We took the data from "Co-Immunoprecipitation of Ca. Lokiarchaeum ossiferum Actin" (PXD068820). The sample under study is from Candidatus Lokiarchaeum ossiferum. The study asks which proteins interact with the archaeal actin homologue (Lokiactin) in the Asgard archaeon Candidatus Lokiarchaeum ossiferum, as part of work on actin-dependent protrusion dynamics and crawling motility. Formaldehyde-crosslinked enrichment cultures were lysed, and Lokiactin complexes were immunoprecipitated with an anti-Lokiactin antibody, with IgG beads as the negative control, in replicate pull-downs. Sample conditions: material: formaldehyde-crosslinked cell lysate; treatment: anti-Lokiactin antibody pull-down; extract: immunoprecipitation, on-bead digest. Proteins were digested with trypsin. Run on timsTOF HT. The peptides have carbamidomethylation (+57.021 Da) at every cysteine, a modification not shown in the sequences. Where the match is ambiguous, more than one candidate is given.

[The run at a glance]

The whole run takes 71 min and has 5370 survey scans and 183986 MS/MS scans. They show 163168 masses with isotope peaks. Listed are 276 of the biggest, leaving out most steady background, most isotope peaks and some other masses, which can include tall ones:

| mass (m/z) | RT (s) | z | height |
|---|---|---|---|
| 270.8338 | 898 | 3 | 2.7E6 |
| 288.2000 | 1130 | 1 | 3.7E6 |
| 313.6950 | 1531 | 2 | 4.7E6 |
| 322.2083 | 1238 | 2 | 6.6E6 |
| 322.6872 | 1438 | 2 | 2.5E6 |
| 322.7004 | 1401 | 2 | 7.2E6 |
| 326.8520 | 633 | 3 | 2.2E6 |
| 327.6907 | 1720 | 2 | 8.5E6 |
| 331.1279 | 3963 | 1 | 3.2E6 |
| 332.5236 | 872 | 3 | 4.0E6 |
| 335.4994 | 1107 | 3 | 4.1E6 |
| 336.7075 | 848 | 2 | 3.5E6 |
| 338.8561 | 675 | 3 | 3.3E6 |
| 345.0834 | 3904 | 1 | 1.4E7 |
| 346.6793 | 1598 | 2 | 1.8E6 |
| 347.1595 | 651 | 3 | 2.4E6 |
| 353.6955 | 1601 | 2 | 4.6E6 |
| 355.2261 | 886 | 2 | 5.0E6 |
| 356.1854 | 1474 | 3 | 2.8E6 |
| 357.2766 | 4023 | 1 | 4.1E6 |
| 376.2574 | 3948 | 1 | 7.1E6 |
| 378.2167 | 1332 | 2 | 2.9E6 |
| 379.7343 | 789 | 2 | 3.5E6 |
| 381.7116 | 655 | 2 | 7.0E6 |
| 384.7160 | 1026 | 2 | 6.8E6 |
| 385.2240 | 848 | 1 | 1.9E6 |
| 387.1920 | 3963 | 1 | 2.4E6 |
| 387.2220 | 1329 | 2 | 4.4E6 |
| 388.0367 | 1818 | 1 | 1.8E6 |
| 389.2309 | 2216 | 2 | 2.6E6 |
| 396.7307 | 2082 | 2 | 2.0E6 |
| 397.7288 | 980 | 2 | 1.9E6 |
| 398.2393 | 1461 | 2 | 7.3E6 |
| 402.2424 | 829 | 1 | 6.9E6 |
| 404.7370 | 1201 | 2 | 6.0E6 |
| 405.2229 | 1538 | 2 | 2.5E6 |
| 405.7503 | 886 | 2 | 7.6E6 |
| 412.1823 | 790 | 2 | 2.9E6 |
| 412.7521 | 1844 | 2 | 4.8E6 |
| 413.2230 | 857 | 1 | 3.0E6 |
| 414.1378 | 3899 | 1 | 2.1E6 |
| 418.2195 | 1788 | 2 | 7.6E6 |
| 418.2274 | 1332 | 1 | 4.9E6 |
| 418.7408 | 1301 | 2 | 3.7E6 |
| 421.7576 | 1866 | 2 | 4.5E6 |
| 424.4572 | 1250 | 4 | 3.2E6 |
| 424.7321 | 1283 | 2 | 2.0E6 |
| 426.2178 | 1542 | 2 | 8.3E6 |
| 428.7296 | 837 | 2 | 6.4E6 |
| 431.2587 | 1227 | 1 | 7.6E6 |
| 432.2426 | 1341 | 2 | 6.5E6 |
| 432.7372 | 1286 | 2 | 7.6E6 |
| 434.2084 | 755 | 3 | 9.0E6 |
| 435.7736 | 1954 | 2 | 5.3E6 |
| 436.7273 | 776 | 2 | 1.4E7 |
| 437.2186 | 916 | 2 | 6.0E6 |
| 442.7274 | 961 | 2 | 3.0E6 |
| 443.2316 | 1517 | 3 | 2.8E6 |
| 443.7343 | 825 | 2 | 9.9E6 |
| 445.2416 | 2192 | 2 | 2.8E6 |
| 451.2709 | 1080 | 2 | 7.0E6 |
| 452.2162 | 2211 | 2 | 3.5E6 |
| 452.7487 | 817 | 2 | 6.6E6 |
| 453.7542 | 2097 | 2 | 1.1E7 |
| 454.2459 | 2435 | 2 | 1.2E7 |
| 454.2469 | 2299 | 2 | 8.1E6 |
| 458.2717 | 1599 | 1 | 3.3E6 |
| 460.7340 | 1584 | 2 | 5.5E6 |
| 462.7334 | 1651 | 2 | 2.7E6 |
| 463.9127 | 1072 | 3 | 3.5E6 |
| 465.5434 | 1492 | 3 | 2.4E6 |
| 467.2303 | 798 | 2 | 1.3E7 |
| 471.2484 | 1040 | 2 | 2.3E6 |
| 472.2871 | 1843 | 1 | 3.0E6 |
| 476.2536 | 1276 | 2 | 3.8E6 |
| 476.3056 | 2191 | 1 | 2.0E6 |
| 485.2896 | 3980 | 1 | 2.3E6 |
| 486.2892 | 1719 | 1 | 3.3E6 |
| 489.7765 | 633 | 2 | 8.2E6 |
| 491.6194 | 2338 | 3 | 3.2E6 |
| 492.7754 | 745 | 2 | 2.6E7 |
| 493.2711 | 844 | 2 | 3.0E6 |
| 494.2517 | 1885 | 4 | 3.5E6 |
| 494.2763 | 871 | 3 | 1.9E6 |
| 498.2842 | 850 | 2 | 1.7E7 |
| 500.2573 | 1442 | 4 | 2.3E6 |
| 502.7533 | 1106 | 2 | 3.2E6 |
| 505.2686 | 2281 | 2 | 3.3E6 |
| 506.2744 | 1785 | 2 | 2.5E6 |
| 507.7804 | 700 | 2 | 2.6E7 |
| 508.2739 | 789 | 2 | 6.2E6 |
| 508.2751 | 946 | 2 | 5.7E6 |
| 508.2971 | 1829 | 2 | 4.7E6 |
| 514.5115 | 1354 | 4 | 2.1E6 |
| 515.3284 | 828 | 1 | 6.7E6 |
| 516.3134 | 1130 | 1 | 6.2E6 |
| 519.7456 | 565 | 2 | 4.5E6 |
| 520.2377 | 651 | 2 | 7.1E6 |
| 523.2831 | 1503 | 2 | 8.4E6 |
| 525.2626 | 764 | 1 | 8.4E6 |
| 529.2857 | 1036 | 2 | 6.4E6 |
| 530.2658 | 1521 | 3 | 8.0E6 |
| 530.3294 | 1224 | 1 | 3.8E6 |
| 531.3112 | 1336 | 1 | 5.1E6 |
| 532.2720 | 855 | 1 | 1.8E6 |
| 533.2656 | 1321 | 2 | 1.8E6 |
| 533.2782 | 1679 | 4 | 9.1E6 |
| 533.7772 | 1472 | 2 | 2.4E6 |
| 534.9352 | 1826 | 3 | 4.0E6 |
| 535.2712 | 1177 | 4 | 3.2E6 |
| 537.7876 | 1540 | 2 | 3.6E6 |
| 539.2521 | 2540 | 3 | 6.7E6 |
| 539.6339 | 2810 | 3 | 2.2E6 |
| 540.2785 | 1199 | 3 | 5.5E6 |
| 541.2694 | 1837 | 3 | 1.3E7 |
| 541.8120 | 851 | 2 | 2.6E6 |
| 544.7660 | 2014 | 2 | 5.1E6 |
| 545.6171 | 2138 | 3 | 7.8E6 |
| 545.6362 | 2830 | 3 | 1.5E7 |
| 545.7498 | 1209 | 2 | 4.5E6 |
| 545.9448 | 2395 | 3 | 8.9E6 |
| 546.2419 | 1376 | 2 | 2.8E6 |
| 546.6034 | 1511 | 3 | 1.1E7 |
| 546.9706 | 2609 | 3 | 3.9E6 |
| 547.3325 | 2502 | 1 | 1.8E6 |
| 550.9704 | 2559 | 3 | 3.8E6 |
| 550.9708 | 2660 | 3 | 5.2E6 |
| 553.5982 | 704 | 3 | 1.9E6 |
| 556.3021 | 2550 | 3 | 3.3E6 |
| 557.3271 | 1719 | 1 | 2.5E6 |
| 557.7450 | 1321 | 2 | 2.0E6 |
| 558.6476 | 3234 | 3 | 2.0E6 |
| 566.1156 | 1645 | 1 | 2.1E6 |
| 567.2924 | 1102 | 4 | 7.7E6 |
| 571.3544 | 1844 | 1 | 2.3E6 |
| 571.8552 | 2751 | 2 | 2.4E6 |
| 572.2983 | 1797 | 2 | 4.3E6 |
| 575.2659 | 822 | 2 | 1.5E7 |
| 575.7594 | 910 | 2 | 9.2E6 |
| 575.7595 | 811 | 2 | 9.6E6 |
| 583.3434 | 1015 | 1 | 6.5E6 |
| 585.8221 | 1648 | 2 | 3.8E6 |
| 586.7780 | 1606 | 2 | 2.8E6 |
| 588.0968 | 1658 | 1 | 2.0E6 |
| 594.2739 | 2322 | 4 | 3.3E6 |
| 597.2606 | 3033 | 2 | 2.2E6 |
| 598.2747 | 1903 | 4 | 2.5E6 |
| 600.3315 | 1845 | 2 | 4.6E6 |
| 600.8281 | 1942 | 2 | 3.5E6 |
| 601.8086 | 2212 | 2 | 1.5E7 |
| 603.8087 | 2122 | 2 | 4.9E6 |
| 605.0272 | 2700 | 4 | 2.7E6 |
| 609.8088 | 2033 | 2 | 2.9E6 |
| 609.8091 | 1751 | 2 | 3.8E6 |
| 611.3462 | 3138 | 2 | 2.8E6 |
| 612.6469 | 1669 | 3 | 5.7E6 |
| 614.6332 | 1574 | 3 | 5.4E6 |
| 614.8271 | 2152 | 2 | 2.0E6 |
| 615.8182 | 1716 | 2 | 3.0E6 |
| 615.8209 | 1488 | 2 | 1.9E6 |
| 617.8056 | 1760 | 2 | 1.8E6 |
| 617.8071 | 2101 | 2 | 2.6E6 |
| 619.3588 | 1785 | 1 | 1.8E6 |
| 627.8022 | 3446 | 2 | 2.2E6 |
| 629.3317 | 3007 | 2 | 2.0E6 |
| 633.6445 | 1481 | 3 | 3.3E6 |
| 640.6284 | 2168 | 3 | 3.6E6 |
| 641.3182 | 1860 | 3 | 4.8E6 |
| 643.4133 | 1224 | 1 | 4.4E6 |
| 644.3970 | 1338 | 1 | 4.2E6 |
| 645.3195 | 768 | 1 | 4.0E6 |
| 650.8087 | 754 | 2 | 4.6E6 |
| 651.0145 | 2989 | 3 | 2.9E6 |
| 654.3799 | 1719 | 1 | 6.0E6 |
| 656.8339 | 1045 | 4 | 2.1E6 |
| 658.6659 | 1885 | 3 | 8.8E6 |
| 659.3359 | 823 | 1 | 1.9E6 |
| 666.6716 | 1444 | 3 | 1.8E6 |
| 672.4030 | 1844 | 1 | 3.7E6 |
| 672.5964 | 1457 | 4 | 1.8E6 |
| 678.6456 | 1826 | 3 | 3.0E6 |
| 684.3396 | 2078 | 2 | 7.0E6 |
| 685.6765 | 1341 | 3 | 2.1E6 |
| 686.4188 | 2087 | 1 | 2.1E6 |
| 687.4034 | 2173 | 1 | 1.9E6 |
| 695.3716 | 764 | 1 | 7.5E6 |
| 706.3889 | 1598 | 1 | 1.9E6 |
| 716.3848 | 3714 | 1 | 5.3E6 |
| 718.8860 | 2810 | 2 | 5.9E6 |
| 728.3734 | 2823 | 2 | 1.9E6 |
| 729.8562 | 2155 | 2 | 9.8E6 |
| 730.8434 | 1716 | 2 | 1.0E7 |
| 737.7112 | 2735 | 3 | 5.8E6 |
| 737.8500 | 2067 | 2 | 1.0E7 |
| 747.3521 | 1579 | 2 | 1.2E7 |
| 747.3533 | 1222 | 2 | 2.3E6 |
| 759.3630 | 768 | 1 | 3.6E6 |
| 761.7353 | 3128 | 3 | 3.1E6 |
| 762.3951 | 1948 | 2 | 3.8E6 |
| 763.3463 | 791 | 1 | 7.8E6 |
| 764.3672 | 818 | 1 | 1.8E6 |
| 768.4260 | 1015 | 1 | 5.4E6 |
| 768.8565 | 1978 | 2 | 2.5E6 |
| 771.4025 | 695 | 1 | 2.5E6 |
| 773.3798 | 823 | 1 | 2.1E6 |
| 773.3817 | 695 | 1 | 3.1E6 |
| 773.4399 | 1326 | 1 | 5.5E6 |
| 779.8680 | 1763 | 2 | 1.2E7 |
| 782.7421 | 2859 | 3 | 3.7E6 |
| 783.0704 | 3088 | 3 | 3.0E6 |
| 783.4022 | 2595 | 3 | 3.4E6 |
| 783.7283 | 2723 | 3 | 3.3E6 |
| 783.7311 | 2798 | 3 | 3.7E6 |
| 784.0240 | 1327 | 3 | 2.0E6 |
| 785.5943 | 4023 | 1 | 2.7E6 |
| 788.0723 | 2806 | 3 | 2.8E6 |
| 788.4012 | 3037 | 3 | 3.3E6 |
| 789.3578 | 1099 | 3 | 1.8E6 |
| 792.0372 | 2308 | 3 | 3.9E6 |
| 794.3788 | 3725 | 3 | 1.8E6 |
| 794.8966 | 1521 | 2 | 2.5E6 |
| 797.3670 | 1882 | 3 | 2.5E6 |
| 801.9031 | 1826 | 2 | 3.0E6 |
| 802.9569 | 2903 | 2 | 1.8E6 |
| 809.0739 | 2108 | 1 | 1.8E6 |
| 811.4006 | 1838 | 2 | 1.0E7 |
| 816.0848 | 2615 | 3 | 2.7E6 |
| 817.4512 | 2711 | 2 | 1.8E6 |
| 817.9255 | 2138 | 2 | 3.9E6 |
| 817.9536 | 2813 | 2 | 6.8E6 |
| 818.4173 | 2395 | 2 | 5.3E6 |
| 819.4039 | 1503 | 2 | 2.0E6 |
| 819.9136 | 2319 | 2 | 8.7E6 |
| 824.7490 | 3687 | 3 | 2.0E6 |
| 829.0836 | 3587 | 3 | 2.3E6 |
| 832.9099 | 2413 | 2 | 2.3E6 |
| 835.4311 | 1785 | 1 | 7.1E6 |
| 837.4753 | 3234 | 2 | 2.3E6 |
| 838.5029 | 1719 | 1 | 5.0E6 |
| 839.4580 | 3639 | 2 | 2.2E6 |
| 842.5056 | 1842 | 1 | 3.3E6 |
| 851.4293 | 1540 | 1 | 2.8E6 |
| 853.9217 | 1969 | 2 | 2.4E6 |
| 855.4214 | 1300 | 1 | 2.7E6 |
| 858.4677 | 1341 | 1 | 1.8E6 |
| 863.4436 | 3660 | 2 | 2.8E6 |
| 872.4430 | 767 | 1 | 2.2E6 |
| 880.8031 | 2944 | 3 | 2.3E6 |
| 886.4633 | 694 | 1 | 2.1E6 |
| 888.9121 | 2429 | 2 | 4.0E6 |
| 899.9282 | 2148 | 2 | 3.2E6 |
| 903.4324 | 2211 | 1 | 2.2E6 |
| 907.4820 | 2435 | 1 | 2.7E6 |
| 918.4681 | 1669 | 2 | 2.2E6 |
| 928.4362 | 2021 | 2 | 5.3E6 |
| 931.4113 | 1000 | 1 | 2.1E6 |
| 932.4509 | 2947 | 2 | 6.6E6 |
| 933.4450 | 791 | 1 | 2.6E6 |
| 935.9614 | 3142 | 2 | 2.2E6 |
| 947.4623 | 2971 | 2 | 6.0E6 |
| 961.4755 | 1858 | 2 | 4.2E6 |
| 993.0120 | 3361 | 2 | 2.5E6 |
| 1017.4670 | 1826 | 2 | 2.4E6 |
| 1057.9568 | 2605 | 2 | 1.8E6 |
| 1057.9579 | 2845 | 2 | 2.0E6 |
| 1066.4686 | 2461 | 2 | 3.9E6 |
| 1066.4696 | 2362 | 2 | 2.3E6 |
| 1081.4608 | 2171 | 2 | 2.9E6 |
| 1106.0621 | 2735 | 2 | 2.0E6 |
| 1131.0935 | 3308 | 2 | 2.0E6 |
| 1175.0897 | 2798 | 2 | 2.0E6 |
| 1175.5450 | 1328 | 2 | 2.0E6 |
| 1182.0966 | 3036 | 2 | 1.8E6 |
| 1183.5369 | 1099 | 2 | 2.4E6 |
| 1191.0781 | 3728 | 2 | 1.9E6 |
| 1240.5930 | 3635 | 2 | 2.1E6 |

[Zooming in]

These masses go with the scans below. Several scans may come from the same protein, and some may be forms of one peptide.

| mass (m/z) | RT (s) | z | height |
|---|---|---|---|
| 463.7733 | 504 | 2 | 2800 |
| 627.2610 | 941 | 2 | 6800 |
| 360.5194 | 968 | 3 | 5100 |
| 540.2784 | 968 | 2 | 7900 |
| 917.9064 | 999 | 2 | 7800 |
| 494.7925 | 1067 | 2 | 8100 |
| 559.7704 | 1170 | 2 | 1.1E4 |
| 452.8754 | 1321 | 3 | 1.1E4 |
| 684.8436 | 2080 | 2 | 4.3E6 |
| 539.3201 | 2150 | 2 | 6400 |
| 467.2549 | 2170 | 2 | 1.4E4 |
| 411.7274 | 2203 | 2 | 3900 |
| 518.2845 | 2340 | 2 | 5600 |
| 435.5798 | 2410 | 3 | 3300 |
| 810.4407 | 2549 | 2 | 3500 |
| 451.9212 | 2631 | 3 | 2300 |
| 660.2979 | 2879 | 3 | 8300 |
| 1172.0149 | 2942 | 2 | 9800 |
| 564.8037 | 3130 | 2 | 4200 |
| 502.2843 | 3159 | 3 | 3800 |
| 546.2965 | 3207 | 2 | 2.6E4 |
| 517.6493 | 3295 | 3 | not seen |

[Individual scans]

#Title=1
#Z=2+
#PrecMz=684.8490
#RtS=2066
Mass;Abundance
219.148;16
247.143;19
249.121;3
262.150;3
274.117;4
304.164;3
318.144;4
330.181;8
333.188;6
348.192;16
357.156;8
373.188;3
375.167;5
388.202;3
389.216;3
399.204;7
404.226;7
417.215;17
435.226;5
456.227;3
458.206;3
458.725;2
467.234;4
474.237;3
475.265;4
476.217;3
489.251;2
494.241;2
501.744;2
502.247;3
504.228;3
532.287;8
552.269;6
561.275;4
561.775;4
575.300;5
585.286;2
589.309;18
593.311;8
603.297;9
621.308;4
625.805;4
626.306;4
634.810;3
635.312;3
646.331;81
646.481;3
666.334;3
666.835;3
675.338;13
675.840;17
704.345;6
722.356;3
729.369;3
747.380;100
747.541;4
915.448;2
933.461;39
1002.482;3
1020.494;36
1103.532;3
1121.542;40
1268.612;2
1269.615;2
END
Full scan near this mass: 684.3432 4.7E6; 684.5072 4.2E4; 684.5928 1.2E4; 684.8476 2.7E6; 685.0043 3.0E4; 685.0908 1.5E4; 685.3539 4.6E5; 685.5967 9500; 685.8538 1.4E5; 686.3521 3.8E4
Top hit: no reliable match
A peptide near this m/z would explain some peaks: VFTSWTGGGAAASR, charge 2, m/z 684.34; its peaks: 247.14 b2, 262.15 y2, 333.19 y3, 348.19 b3, 404.23 y4, 435.23 b4, 475.27 y5, 532.29 y6, 589.31 y7, 646.33 y8

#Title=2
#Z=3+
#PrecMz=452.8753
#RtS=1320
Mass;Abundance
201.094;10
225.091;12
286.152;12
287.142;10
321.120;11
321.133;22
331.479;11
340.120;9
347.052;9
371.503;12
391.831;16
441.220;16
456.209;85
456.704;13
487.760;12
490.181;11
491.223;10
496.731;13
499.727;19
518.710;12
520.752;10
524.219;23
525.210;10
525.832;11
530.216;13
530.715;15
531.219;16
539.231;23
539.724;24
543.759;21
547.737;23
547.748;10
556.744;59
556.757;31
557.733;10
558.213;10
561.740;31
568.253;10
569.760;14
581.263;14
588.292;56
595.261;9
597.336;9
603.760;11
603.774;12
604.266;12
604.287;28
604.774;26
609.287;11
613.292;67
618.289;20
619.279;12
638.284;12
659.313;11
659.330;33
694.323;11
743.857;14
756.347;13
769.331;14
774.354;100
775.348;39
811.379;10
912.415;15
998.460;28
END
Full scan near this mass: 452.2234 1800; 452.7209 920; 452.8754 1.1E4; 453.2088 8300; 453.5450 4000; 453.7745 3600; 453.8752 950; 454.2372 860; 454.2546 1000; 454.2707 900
Top hit: MLNSHDAFHER
Certainty: very strong
From: TIR domain-containing protein (NEF87_000500, A0ABY6HL17)
Ions assigned: 774.35 y6, 456.21 y7++, 613.29 y10++, 556.74 y9++, 588.29 y4, 659.33 y5, 604.29 y10-H2O++, 998.46 y8, 604.77 y10-NH3++, 547.74 y9-H2O++, 499.73 y8++, 441.22 y3, 769.33 b7, 756.35 y6-H2O, 371.50 y9+++, 286.15 y2-H2O, 518.71 b9-NH3++

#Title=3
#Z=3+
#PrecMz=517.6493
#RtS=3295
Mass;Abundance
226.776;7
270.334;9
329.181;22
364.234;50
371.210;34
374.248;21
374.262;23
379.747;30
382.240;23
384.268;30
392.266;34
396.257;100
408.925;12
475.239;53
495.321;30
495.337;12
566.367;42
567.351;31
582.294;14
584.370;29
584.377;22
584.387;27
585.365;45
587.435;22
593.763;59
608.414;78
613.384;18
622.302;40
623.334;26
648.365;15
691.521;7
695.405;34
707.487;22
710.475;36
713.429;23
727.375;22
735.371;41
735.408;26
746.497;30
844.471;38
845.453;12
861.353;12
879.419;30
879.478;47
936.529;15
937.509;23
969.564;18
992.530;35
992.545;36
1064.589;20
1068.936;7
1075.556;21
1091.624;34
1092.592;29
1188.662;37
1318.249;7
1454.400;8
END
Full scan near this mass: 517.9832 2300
Top hit: KGIPVIVMEPLLGGK
Certainty: strong
From: Aldo/keto reductase (NEF87_003129, A0ABY6HWL0)
Ions assigned: 396.26 b4, 608.41 b6, 844.47 y8, 695.41 y7-H2O, 567.35 y6-NH3, 713.43 y7, 584.38 y6, 707.49 b7, 374.25 y4, 495.34 b5

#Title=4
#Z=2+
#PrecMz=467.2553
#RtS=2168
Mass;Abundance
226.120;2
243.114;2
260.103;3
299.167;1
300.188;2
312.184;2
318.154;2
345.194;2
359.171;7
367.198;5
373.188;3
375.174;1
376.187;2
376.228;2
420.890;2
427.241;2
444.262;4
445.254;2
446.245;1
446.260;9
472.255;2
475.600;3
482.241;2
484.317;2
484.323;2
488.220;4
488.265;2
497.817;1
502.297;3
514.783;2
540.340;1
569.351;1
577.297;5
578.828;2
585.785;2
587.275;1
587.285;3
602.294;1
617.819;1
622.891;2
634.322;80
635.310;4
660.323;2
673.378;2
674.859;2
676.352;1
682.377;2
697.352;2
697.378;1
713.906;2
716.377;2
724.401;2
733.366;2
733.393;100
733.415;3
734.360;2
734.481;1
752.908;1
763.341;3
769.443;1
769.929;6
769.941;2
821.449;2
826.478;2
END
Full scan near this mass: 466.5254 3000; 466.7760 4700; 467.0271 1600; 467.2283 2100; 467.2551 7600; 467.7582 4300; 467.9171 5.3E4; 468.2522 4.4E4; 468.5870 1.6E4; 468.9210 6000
Top hit: SIVGMAIDK
Certainty: strong
From: TIR domain-containing protein (NEF87_000500, A0ABY6HL17)
Ions assigned: 733.39 y7, 634.32 y6, 446.26 y4, 359.17 internal VGMA, 577.30 y5, 367.20 y7++, 373.19 internal GMAI, 260.10 internal GMA, 300.19 b3

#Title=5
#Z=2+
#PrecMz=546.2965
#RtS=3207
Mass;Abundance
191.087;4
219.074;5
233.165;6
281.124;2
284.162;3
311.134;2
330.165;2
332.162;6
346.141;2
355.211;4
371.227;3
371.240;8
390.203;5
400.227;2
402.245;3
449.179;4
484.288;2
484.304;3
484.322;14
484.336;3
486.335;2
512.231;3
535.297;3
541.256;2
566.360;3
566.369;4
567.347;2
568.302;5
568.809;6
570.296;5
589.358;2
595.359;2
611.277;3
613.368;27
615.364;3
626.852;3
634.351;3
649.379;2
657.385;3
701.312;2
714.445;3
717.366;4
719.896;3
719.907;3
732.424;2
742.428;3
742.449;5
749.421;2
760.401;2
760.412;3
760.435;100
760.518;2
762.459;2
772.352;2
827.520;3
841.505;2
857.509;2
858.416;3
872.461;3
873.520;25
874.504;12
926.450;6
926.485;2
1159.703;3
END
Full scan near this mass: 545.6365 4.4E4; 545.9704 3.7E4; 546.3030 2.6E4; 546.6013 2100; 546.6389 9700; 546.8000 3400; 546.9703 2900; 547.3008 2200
Top hit: SMIFELPVR
Certainty: very strong
From: YDG domain-containing protein (NEF87_000485, A0ABY6HL02)
Ions assigned: 760.44 y6, 613.37 y5, 873.52 y7, 484.32 y4, 371.24 y3, 332.16 b3, 390.20 internal IFE, 191.09 a2, 742.43 y6-H2O, 595.36 y5-H2O

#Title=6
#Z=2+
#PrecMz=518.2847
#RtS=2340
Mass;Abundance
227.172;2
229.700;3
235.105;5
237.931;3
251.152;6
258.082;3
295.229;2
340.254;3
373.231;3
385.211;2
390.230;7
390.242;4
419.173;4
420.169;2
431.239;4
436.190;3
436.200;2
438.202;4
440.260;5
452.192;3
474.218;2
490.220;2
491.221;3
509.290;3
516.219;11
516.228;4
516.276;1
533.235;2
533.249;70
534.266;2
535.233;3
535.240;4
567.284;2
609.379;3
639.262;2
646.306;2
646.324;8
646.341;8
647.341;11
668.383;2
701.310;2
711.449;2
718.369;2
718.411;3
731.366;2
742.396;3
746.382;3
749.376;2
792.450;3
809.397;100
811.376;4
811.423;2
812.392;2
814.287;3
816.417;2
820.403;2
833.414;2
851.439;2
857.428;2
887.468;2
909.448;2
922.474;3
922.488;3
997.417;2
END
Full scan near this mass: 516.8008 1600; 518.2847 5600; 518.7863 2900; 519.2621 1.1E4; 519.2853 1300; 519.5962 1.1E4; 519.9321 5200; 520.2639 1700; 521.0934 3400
Top hit: LIYIPCTR
Certainty: very strong
From: Aldo/keto reductase (NEF87_003129, A0ABY6HWL0)
Ions assigned: 809.40 y6, 533.25 y4, 646.34 y5, 516.23 y4-NH3, 390.24 b3, 419.17 y3-NH3, 509.29 precursor-H2O++, 922.49 y7, 742.40 b6-H2O, 436.20 y3, 227.17 b2

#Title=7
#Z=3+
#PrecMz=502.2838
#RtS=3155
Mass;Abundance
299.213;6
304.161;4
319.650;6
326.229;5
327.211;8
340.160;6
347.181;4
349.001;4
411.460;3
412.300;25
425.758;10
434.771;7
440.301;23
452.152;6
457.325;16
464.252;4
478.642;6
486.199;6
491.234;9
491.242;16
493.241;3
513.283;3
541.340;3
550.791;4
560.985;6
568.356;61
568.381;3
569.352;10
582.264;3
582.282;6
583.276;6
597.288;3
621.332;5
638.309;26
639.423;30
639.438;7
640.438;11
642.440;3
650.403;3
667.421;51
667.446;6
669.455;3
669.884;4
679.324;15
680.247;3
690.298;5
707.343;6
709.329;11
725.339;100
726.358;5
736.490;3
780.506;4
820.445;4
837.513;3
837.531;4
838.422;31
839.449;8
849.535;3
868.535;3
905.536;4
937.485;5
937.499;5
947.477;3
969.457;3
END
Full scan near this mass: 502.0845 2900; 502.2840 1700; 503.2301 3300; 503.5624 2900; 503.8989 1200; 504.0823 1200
Top hit: RGLLQVISFGCVR
Certainty: very strong
From: TIR domain-containing protein (NEF87_000500, A0ABY6HL17)
Ions assigned: 725.34 y6, 568.36 b5, 667.42 b6, 838.42 y7, 638.31 y5, 412.30 a4, 440.30 b4, 491.24 y4, 425.76 b8-NH3++, 327.21 b3, 707.34 y6-H2O, 937.50 y8, 780.51 b7, 849.54 b8-H2O, 650.40 b6-NH3

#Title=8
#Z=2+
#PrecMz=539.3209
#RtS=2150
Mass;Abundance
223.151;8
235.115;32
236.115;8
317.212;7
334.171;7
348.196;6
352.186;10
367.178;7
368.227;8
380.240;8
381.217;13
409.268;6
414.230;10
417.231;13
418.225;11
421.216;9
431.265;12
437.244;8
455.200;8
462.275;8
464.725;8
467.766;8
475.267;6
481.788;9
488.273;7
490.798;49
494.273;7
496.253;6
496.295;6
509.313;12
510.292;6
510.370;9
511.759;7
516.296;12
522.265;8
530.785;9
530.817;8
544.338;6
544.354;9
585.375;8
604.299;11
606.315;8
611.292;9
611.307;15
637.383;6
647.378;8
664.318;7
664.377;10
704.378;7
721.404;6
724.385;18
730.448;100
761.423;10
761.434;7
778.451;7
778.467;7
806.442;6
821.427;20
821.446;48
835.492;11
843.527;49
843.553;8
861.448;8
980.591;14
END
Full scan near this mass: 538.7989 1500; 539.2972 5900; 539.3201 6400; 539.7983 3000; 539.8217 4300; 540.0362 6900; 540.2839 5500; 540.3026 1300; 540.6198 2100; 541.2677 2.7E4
Top hit: PHISVINLGK
Certainty: very strong
From: TIR domain-containing protein (NEF87_000500, A0ABY6HL17)
Ions assigned: 730.45 y7, 843.53 y8, 490.80 y9++, 235.12 b2, 980.59 y9, 381.22 b7++, 417.23 b4-H2O, 516.30 b5-H2O, 431.27 y4, 414.23 y4-NH3, 481.79 y9-H2O++, 530.82 precursor-NH3++, 647.38 b6, 761.43 b7, 317.21 y3, 544.34 y5

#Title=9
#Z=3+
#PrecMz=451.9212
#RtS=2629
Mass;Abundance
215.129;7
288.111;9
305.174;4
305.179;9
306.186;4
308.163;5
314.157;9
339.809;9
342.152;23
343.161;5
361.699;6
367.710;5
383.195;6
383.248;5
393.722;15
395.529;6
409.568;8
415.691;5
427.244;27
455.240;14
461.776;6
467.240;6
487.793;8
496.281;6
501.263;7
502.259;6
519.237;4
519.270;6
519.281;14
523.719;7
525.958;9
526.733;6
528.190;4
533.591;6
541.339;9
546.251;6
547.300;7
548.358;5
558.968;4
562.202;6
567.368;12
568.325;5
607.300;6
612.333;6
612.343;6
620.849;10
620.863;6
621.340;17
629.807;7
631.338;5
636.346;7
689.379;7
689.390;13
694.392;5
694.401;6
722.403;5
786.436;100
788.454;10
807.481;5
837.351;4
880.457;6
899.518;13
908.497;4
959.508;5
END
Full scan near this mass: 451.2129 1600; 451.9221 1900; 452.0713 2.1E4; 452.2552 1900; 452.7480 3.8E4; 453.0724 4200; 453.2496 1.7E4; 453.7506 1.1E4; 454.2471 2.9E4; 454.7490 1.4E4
Top hit: IFGHIPGIDVGTK
Certainty: very strong
From: YDG domain-containing protein (NEF87_000485, A0ABY6HL02)
Ions assigned: 786.44 y8, 427.24 a4, 393.72 y8++, 455.24 b4, 519.28 y5, 899.52 y9, 620.85 y12++, 305.18 y3, 547.30 y11++, 689.38 y7, 501.26 y5-H2O, 383.20 internal PGID, 612.33 y12-NH3++, 502.26 y5-NH3, 361.70 b7++, 694.40 a7, 568.33 b5, 722.40 b7

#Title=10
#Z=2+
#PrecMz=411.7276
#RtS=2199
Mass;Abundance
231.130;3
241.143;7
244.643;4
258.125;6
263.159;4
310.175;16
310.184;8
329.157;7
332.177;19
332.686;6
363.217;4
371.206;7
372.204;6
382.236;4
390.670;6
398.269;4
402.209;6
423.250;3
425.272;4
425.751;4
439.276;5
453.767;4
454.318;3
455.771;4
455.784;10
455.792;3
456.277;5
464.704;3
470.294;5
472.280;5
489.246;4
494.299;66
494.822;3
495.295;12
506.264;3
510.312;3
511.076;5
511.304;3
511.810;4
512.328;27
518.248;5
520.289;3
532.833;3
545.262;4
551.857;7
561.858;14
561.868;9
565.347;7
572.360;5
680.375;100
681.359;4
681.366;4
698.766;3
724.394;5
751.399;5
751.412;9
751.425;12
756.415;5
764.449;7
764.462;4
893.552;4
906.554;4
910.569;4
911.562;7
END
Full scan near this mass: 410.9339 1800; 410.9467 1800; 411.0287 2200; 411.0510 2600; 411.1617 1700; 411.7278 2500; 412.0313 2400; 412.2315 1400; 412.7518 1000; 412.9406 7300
Top hit: AAWALYK
Certainty: strong
From: TIR domain-containing protein (NEF87_000500, A0ABY6HL17)
Ions assigned: 680.38 y5, 494.30 y4, 332.18 y5-NH3++, 310.18 y2, 751.41 y6, 371.21 internal WAL, 329.16 b3

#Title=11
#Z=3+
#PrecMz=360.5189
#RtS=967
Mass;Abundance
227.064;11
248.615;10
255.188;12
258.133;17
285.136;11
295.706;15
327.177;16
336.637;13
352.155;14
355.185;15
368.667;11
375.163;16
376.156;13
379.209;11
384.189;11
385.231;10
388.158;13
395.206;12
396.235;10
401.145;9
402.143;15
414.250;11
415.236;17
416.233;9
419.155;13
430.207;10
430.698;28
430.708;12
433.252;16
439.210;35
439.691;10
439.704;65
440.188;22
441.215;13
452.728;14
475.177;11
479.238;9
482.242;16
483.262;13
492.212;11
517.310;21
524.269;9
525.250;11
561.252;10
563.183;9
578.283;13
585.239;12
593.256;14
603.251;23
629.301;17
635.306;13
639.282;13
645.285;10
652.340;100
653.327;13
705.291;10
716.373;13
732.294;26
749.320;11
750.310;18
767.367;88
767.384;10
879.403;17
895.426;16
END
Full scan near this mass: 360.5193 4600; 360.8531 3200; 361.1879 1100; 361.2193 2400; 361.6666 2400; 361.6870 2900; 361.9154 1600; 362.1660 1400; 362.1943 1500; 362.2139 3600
Top hit: ALQDGYREK
Certainty: strong
From: Aldo/keto reductase (NEF87_003129, A0ABY6HWL0)
Ions assigned: 652.34 y5, 767.37 y6, 439.70 y7-NH3++, 439.21 y7-H2O++, 415.24 y3-NH3, 895.43 y7, 635.31 y5-NH3, 578.28 y4-NH3, 384.19 y6++, 414.25 y3-H2O

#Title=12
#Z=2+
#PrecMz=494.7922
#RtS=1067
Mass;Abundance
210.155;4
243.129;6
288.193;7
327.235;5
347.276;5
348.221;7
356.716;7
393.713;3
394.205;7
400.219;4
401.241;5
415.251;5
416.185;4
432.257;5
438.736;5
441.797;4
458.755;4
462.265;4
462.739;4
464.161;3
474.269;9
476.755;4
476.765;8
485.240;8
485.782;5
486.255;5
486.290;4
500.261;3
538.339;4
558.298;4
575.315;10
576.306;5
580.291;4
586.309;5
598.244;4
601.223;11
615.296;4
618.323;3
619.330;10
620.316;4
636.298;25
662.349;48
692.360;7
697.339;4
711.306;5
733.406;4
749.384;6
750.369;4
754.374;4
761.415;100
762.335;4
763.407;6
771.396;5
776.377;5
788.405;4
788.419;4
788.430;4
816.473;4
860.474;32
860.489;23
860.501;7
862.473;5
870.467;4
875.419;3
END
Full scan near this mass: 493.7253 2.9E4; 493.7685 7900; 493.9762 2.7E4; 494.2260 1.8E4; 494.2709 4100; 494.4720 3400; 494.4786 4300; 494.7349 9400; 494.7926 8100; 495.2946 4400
Top hit: KVVSTGEIR
Certainty: very strong
From: FAS1-like dehydratase domain-containing protein (NEF87_004362, A0ABY6HX35)
Ions assigned: 761.42 y7, 662.35 y6, 860.49 y8, 575.32 y5, 474.27 y4, 327.24 b3, 485.78 precursor-H2O++, 400.22 y3-NH3

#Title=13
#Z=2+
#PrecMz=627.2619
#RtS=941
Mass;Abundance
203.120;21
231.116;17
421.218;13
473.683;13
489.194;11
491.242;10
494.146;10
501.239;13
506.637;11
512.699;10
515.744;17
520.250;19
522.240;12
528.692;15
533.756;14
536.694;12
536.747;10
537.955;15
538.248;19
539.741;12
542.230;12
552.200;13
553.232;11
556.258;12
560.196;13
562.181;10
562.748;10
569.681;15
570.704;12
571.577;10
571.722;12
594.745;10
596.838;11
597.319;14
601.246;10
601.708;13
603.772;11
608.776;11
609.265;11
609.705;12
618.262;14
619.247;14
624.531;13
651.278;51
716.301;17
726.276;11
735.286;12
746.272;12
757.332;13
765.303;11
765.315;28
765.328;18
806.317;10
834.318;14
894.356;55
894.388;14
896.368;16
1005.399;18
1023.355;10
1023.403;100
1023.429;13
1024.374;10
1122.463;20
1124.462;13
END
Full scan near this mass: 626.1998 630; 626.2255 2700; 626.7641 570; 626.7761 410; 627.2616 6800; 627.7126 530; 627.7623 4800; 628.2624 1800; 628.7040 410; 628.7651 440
Top hit: MVEENCASADK
Certainty: very strong
From: a variant or close relative of Aldo/keto reductase (NEF87_003129, A0ABY6HWL0)
Ions assigned: 1023.40 y9, 894.36 y8, 651.28 y6, 765.32 y7, 203.12 a2, 1122.46 y10, 1005.40 y9-H2O, 231.12 b2, 834.32 b7, 618.26 precursor-H2O++, 553.23 y10-NH3++, 489.19 b4, 806.32 a7, 491.24 y5

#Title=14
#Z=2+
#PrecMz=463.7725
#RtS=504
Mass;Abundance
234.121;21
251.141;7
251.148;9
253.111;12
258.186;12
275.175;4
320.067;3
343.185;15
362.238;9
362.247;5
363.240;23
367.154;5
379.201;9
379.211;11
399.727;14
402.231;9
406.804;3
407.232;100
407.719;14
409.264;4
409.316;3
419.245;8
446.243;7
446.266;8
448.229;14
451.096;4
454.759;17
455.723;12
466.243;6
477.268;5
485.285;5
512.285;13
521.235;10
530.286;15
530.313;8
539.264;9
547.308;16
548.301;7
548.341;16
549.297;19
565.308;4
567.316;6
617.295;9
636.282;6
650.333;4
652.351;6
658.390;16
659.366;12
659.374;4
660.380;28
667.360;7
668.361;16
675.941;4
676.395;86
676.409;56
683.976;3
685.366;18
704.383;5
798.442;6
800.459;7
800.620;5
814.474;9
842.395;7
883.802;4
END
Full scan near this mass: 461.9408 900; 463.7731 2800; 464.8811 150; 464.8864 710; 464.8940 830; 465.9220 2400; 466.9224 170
Top hit: IHQSVSKK
Certainty: very strong
From: Uncharacterized protein (NEF87_001399, A0ABY6HNM2)
Ions assigned: 407.23 y7++, 676.40 y6, 658.39 y6-H2O, 547.31 b5-H2O, 548.34 y5, 448.23 b4-H2O, 379.21 b3, 362.24 y3, 251.15 b2, 466.24 b4, 652.35 b6, 565.31 b5, 659.37 y6-NH3

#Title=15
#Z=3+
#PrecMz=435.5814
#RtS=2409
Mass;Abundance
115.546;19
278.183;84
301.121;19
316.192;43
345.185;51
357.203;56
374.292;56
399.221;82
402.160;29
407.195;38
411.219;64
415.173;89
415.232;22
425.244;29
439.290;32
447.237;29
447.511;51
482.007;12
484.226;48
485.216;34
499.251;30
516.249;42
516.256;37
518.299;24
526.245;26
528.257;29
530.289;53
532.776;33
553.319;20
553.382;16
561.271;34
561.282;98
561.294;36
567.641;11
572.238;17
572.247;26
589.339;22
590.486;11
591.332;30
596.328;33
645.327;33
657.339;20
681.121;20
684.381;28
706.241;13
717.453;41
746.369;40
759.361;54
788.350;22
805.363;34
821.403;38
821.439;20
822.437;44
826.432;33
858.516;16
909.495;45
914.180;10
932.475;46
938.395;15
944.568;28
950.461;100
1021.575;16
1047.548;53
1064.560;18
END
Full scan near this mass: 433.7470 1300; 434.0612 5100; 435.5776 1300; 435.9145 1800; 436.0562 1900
Top hit: LKIEFLNYHK
Certainty: strong
From: YDG domain-containing protein (NEF87_000485, A0ABY6HL02)
Ions assigned: 950.46 y7, 561.28 y4, 415.17 internal NYH, 411.22 y6++, 932.48 y7-H2O, 316.19 b5++, 596.33 y9++, 528.26 internal LNYH, 447.24 y3, 518.30 internal KIEF, 657.34 y5-NH3, 821.44 y6, 858.52 b7, 1021.58 b8

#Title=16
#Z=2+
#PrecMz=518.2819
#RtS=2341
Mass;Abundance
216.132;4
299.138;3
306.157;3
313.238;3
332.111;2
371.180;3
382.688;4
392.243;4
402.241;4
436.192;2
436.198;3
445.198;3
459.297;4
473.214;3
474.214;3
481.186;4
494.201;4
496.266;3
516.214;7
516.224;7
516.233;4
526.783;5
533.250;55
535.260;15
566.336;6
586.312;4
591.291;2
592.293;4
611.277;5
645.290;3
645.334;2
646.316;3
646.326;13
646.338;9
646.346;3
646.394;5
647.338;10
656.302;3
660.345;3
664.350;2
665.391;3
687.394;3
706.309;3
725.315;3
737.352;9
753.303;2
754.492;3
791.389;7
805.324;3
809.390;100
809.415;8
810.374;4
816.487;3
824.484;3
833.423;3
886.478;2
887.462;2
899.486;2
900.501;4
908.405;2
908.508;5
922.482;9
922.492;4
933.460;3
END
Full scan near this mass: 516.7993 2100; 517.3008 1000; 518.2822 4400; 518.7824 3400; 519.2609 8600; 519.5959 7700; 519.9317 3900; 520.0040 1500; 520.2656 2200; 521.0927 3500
Same precursor as scan 6 and at about the same time. Recurring here: scan 6's y3, y4, y5, y6 and y7.
Top hit: LIYIPCTR
Certainty: very strong
From: Aldo/keto reductase (NEF87_003129, A0ABY6HWL0)
Ions assigned: 809.39 y6, 533.25 y4, 922.48 y7, 646.34 y5, 791.39 y6-H2O, 516.22 y4-NH3, 436.20 y3

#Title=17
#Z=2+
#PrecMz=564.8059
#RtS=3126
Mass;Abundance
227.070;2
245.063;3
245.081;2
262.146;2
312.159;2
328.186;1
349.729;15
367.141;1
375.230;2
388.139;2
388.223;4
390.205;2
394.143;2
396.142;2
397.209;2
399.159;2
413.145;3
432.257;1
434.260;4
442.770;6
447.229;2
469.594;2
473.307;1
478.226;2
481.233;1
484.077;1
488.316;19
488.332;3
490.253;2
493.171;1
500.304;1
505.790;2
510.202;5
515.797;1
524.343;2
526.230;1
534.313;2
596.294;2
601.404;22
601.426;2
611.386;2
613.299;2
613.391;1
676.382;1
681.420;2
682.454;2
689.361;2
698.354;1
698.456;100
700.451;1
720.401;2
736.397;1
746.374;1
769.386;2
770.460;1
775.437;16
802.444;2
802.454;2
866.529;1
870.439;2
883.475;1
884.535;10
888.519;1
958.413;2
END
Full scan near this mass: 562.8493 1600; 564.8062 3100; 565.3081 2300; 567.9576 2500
Top hit: EDWPILLSR
Certainty: very strong
From: TIR domain-containing protein (NEF87_000500, A0ABY6HL17)
Ions assigned: 698.46 y6, 601.40 y5, 488.32 y4, 349.73 y6++, 884.54 y7, 442.77 y7++, 510.20 b4-H2O, 434.26 y7-NH3++, 413.15 b3-H2O, 245.08 b2, 262.15 y2, 681.42 y6-NH3, 524.34 internal PILLS, 375.23 y3, 227.07 b2-H2O, 866.53 y7-H2O

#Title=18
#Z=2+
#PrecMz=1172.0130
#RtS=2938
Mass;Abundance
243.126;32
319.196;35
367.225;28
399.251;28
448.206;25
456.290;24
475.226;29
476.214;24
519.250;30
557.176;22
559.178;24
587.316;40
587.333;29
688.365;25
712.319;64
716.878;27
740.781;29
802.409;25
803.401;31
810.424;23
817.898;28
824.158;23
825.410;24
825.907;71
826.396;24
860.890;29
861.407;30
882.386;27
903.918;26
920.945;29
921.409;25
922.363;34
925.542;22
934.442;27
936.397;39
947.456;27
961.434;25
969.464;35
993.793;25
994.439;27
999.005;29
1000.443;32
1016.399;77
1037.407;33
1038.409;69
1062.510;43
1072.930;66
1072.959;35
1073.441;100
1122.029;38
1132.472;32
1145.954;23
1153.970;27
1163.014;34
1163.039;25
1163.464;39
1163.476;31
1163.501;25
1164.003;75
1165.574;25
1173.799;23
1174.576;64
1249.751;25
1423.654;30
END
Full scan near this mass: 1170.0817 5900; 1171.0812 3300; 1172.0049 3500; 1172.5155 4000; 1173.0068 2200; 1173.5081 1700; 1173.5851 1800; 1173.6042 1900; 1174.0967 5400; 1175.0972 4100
Top hit: VVLSGMNTMEMIDENCASADR
Certainty: strong
From: Aldo/keto reductase (NEF87_003129, A0ABY6HWL0)
Ions assigned: 1073.44 y19++ isotope, 1016.40 y18++, 1072.93 y19++, 1062.51 b10, 587.32 b6, 922.36 y8, 1163.01 precursor-H2O++, 1037.41 y9, 1132.47 y10-H2O, 519.25 y5, 1163.50 precursor-NH3++, 802.41 b8, 456.29 b5

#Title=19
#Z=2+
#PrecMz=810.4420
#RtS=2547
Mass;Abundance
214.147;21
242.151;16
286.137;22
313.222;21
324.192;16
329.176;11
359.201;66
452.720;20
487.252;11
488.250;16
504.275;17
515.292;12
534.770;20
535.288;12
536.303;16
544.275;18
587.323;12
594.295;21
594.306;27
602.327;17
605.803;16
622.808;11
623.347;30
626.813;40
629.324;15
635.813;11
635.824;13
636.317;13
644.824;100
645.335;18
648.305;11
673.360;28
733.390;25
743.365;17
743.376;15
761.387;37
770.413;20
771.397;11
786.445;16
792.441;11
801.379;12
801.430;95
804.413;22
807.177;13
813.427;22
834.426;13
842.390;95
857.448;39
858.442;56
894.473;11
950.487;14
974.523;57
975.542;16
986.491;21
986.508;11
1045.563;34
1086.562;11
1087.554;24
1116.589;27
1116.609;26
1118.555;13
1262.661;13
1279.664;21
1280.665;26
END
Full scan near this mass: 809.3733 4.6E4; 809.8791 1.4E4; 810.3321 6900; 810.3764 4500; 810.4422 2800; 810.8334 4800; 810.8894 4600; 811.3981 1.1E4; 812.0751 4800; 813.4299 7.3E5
Top hit: GLIYQASTLASGVPSR
Certainty: moderate
Ions assigned: 801.43 precursor-H2O++, 359.20 y3, 974.52 y10, 1045.56 y11, 673.36 y7, 733.39 b7, 602.33 y6, 786.45 y8, 629.32 b6-NH3, 834.43 b8, 515.29 y5, 587.32 y12++

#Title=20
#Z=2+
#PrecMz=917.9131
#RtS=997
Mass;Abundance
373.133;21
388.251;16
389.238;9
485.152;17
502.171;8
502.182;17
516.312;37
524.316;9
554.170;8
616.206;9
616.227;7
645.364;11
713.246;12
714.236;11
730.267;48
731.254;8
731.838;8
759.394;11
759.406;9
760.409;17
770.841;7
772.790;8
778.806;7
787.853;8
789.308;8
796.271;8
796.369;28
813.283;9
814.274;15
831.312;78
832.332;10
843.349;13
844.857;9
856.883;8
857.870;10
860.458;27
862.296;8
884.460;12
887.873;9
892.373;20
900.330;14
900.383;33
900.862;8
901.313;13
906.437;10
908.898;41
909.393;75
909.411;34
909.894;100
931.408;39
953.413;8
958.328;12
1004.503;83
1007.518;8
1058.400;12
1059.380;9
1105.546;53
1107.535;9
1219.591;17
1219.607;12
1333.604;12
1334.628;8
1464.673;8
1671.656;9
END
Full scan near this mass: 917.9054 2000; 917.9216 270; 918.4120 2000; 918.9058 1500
Top hit: DQEENNTSGTNEQQIK
Certainty: very strong
From: TIR domain-containing protein (NEF87_000500, A0ABY6HL17)
Ions assigned: 909.89 precursor-NH3++ isotope, 1004.50 y9, 831.31 b7, 909.39 precursor-NH3++, 1105.55 y10, 730.27 b6, 908.90 precursor-H2O++, 516.31 y4, 796.37 y14++, 860.46 y7, 373.13 b3, 1219.59 y11, 485.15 b4-NH3, 502.18 b4, 388.25 y3, 814.27 b7-NH3, 900.33 b8-H2O, 901.31 b8-NH3, 713.25 b6-NH3, 1058.40 b10-H2O, 958.33 b9-NH3, 759.39 y6, 645.36 y5, 1059.38 b10-NH3, 1671.66 b15-NH3, 787.85 y14-NH3++, 731.84 y13++, 616.23 b5

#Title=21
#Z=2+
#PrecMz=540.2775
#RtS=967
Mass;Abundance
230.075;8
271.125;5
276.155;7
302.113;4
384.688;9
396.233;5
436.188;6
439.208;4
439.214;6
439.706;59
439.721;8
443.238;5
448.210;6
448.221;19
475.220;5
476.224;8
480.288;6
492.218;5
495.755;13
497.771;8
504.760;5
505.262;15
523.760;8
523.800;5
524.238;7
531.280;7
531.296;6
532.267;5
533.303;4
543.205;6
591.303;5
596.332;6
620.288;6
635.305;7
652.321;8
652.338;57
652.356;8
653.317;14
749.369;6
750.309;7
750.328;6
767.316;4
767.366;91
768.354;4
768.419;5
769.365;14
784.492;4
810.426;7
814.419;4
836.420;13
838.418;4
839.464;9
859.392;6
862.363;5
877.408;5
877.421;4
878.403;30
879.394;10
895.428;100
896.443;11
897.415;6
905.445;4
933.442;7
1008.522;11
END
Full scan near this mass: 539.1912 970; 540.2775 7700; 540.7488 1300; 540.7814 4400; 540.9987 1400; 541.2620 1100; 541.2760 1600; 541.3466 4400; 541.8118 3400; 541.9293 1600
Same neutral mass as scan 11, in a different charge state and at about the same time. Shared peaks include that scan's y5, y6 and y7.
Top hit: ALQDGYREK
Certainty: very strong
From: Aldo/keto reductase (NEF87_003129, A0ABY6HWL0)
Ions assigned: 895.43 y7, 767.37 y6, 439.71 y7-NH3++, 652.34 y5, 878.40 y7-NH3, 448.22 y7++, 495.76 y8-H2O++, 1008.52 y8, 276.16 y2, 531.28 precursor-H2O++, 635.31 y5-NH3, 933.44 b8, 749.37 y6-H2O, 439.21 y7-H2O++, 504.76 y8++, 492.22 internal DGYR, 877.42 y7-H2O, 905.45 a8

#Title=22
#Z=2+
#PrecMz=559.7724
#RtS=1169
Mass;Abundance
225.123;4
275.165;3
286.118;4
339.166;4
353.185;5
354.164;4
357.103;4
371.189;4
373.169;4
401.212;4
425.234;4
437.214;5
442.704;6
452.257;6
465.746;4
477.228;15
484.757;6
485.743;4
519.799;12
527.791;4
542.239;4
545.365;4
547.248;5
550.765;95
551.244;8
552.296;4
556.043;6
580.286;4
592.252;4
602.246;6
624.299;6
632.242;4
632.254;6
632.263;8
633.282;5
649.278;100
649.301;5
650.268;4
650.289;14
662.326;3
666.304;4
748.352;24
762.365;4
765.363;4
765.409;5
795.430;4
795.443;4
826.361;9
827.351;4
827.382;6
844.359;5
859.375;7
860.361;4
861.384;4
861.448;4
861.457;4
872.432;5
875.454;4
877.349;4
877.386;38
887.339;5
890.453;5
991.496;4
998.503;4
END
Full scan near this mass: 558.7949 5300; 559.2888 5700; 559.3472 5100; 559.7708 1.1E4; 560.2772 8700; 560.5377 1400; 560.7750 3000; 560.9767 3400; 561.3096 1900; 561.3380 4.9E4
Top hit: QLEVGDSDQK
Certainty: very strong
From: TIR domain-containing protein (NEF87_000500, A0ABY6HL17)
Ions assigned: 649.28 y6, 550.77 precursor-H2O++, 877.39 y8, 748.35 y7, 477.23 y4, 826.36 b8-H2O, 859.38 y8-H2O, 624.30 b6-H2O, 452.26 b4-H2O, 632.25 y6-NH3, 844.36 b8, 353.19 b3-H2O, 225.12 b2-NH3, 371.19 b3, 354.16 b3-NH3, 592.25 y5, 827.35 b8-NH3, 373.17 y3-NH3, 860.36 y8-NH3

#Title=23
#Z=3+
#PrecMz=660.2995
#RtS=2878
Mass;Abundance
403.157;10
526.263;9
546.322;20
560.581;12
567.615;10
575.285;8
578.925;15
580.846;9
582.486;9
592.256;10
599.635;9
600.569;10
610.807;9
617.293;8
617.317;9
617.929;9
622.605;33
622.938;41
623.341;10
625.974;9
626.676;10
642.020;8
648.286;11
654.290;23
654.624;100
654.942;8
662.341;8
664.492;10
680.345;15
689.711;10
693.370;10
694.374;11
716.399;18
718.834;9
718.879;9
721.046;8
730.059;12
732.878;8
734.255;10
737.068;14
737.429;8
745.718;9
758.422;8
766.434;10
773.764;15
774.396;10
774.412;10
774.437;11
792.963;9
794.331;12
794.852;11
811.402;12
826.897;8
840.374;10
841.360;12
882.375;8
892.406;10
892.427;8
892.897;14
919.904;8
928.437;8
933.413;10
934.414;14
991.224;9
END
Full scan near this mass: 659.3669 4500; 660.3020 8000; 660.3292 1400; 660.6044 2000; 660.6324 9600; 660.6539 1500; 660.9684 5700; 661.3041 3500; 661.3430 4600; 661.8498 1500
Top hit: none found

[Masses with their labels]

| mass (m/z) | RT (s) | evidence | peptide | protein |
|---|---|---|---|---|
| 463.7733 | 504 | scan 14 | IHQSVSKK | Uncharacterized protein (A0ABY6HNM2) |
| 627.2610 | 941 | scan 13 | MVEENCASADK | a variant or close relative of Aldo/keto reductase (A0ABY6HWL0) |
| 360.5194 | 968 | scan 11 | ALQDGYREK | Aldo/keto reductase (A0ABY6HWL0) |
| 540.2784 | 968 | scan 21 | ALQDGYREK | Aldo/keto reductase (A0ABY6HWL0) |
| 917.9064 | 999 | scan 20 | DQEENNTSGTNEQQIK | TIR domain-containing protein (A0ABY6HL17) |
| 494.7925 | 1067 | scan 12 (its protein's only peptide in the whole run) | KVVSTGEIR | FAS1-like dehydratase domain-containing protein (A0ABY6HX35) (rests on one peptide) |
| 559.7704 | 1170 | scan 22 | QLEVGDSDQK | TIR domain-containing protein (A0ABY6HL17) |
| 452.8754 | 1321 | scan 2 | MLNSHDAFHER | TIR domain-containing protein (A0ABY6HL17) |
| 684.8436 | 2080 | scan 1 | unlabelled | - |
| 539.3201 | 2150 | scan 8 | PHISVINLGK | TIR domain-containing protein (A0ABY6HL17) |
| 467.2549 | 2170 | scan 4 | SIVGMAIDK | TIR domain-containing protein (A0ABY6HL17) |
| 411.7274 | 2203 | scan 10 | AAWALYK | TIR domain-containing protein (A0ABY6HL17) |
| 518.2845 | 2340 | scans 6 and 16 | LIYIPCTR | Aldo/keto reductase (A0ABY6HWL0) |
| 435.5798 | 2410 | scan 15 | LKIEFLNYHK | YDG domain-containing protein (A0ABY6HL02) |
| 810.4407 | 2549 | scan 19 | GLIYQASTLASGVPSR (uncertain) | - |
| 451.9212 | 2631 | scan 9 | IFGHIPGIDVGTK | YDG domain-containing protein (A0ABY6HL02) |
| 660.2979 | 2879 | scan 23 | unlabelled | - |
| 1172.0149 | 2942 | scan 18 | VVLSGMNTMEMIDENCASADR | Aldo/keto reductase (A0ABY6HWL0) |
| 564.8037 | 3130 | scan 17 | EDWPILLSR | TIR domain-containing protein (A0ABY6HL17) |
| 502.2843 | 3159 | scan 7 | RGLLQVISFGCVR | TIR domain-containing protein (A0ABY6HL17) |
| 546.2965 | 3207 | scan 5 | SMIFELPVR | YDG domain-containing protein (A0ABY6HL02) |
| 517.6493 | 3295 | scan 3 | KGIPVIVMEPLLGGK | Aldo/keto reductase (A0ABY6HWL0) |

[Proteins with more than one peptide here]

- Scans 2, 4, 7, 8, 10, 17, 20 and 22: 8 peptides of TIR domain-containing protein (NEF87_000500, A0ABY6HL17). These scans cover residues 73-81, 96-106, 127-139, 253-262, 298-304, 377-392 and 480-498 of its 523 residues.
- Scans 3, 6, 11, 13, 16, 18 and 21: 5 peptides of Aldo/keto reductase (NEF87_003129, A0ABY6HWL0) or of its close relatives.
- Scans 5, 9 and 15: 3 peptides of YDG domain-containing protein (NEF87_000485, A0ABY6HL02). These scans cover residues 5-17, 95-103 and 273-282 of its 291 residues.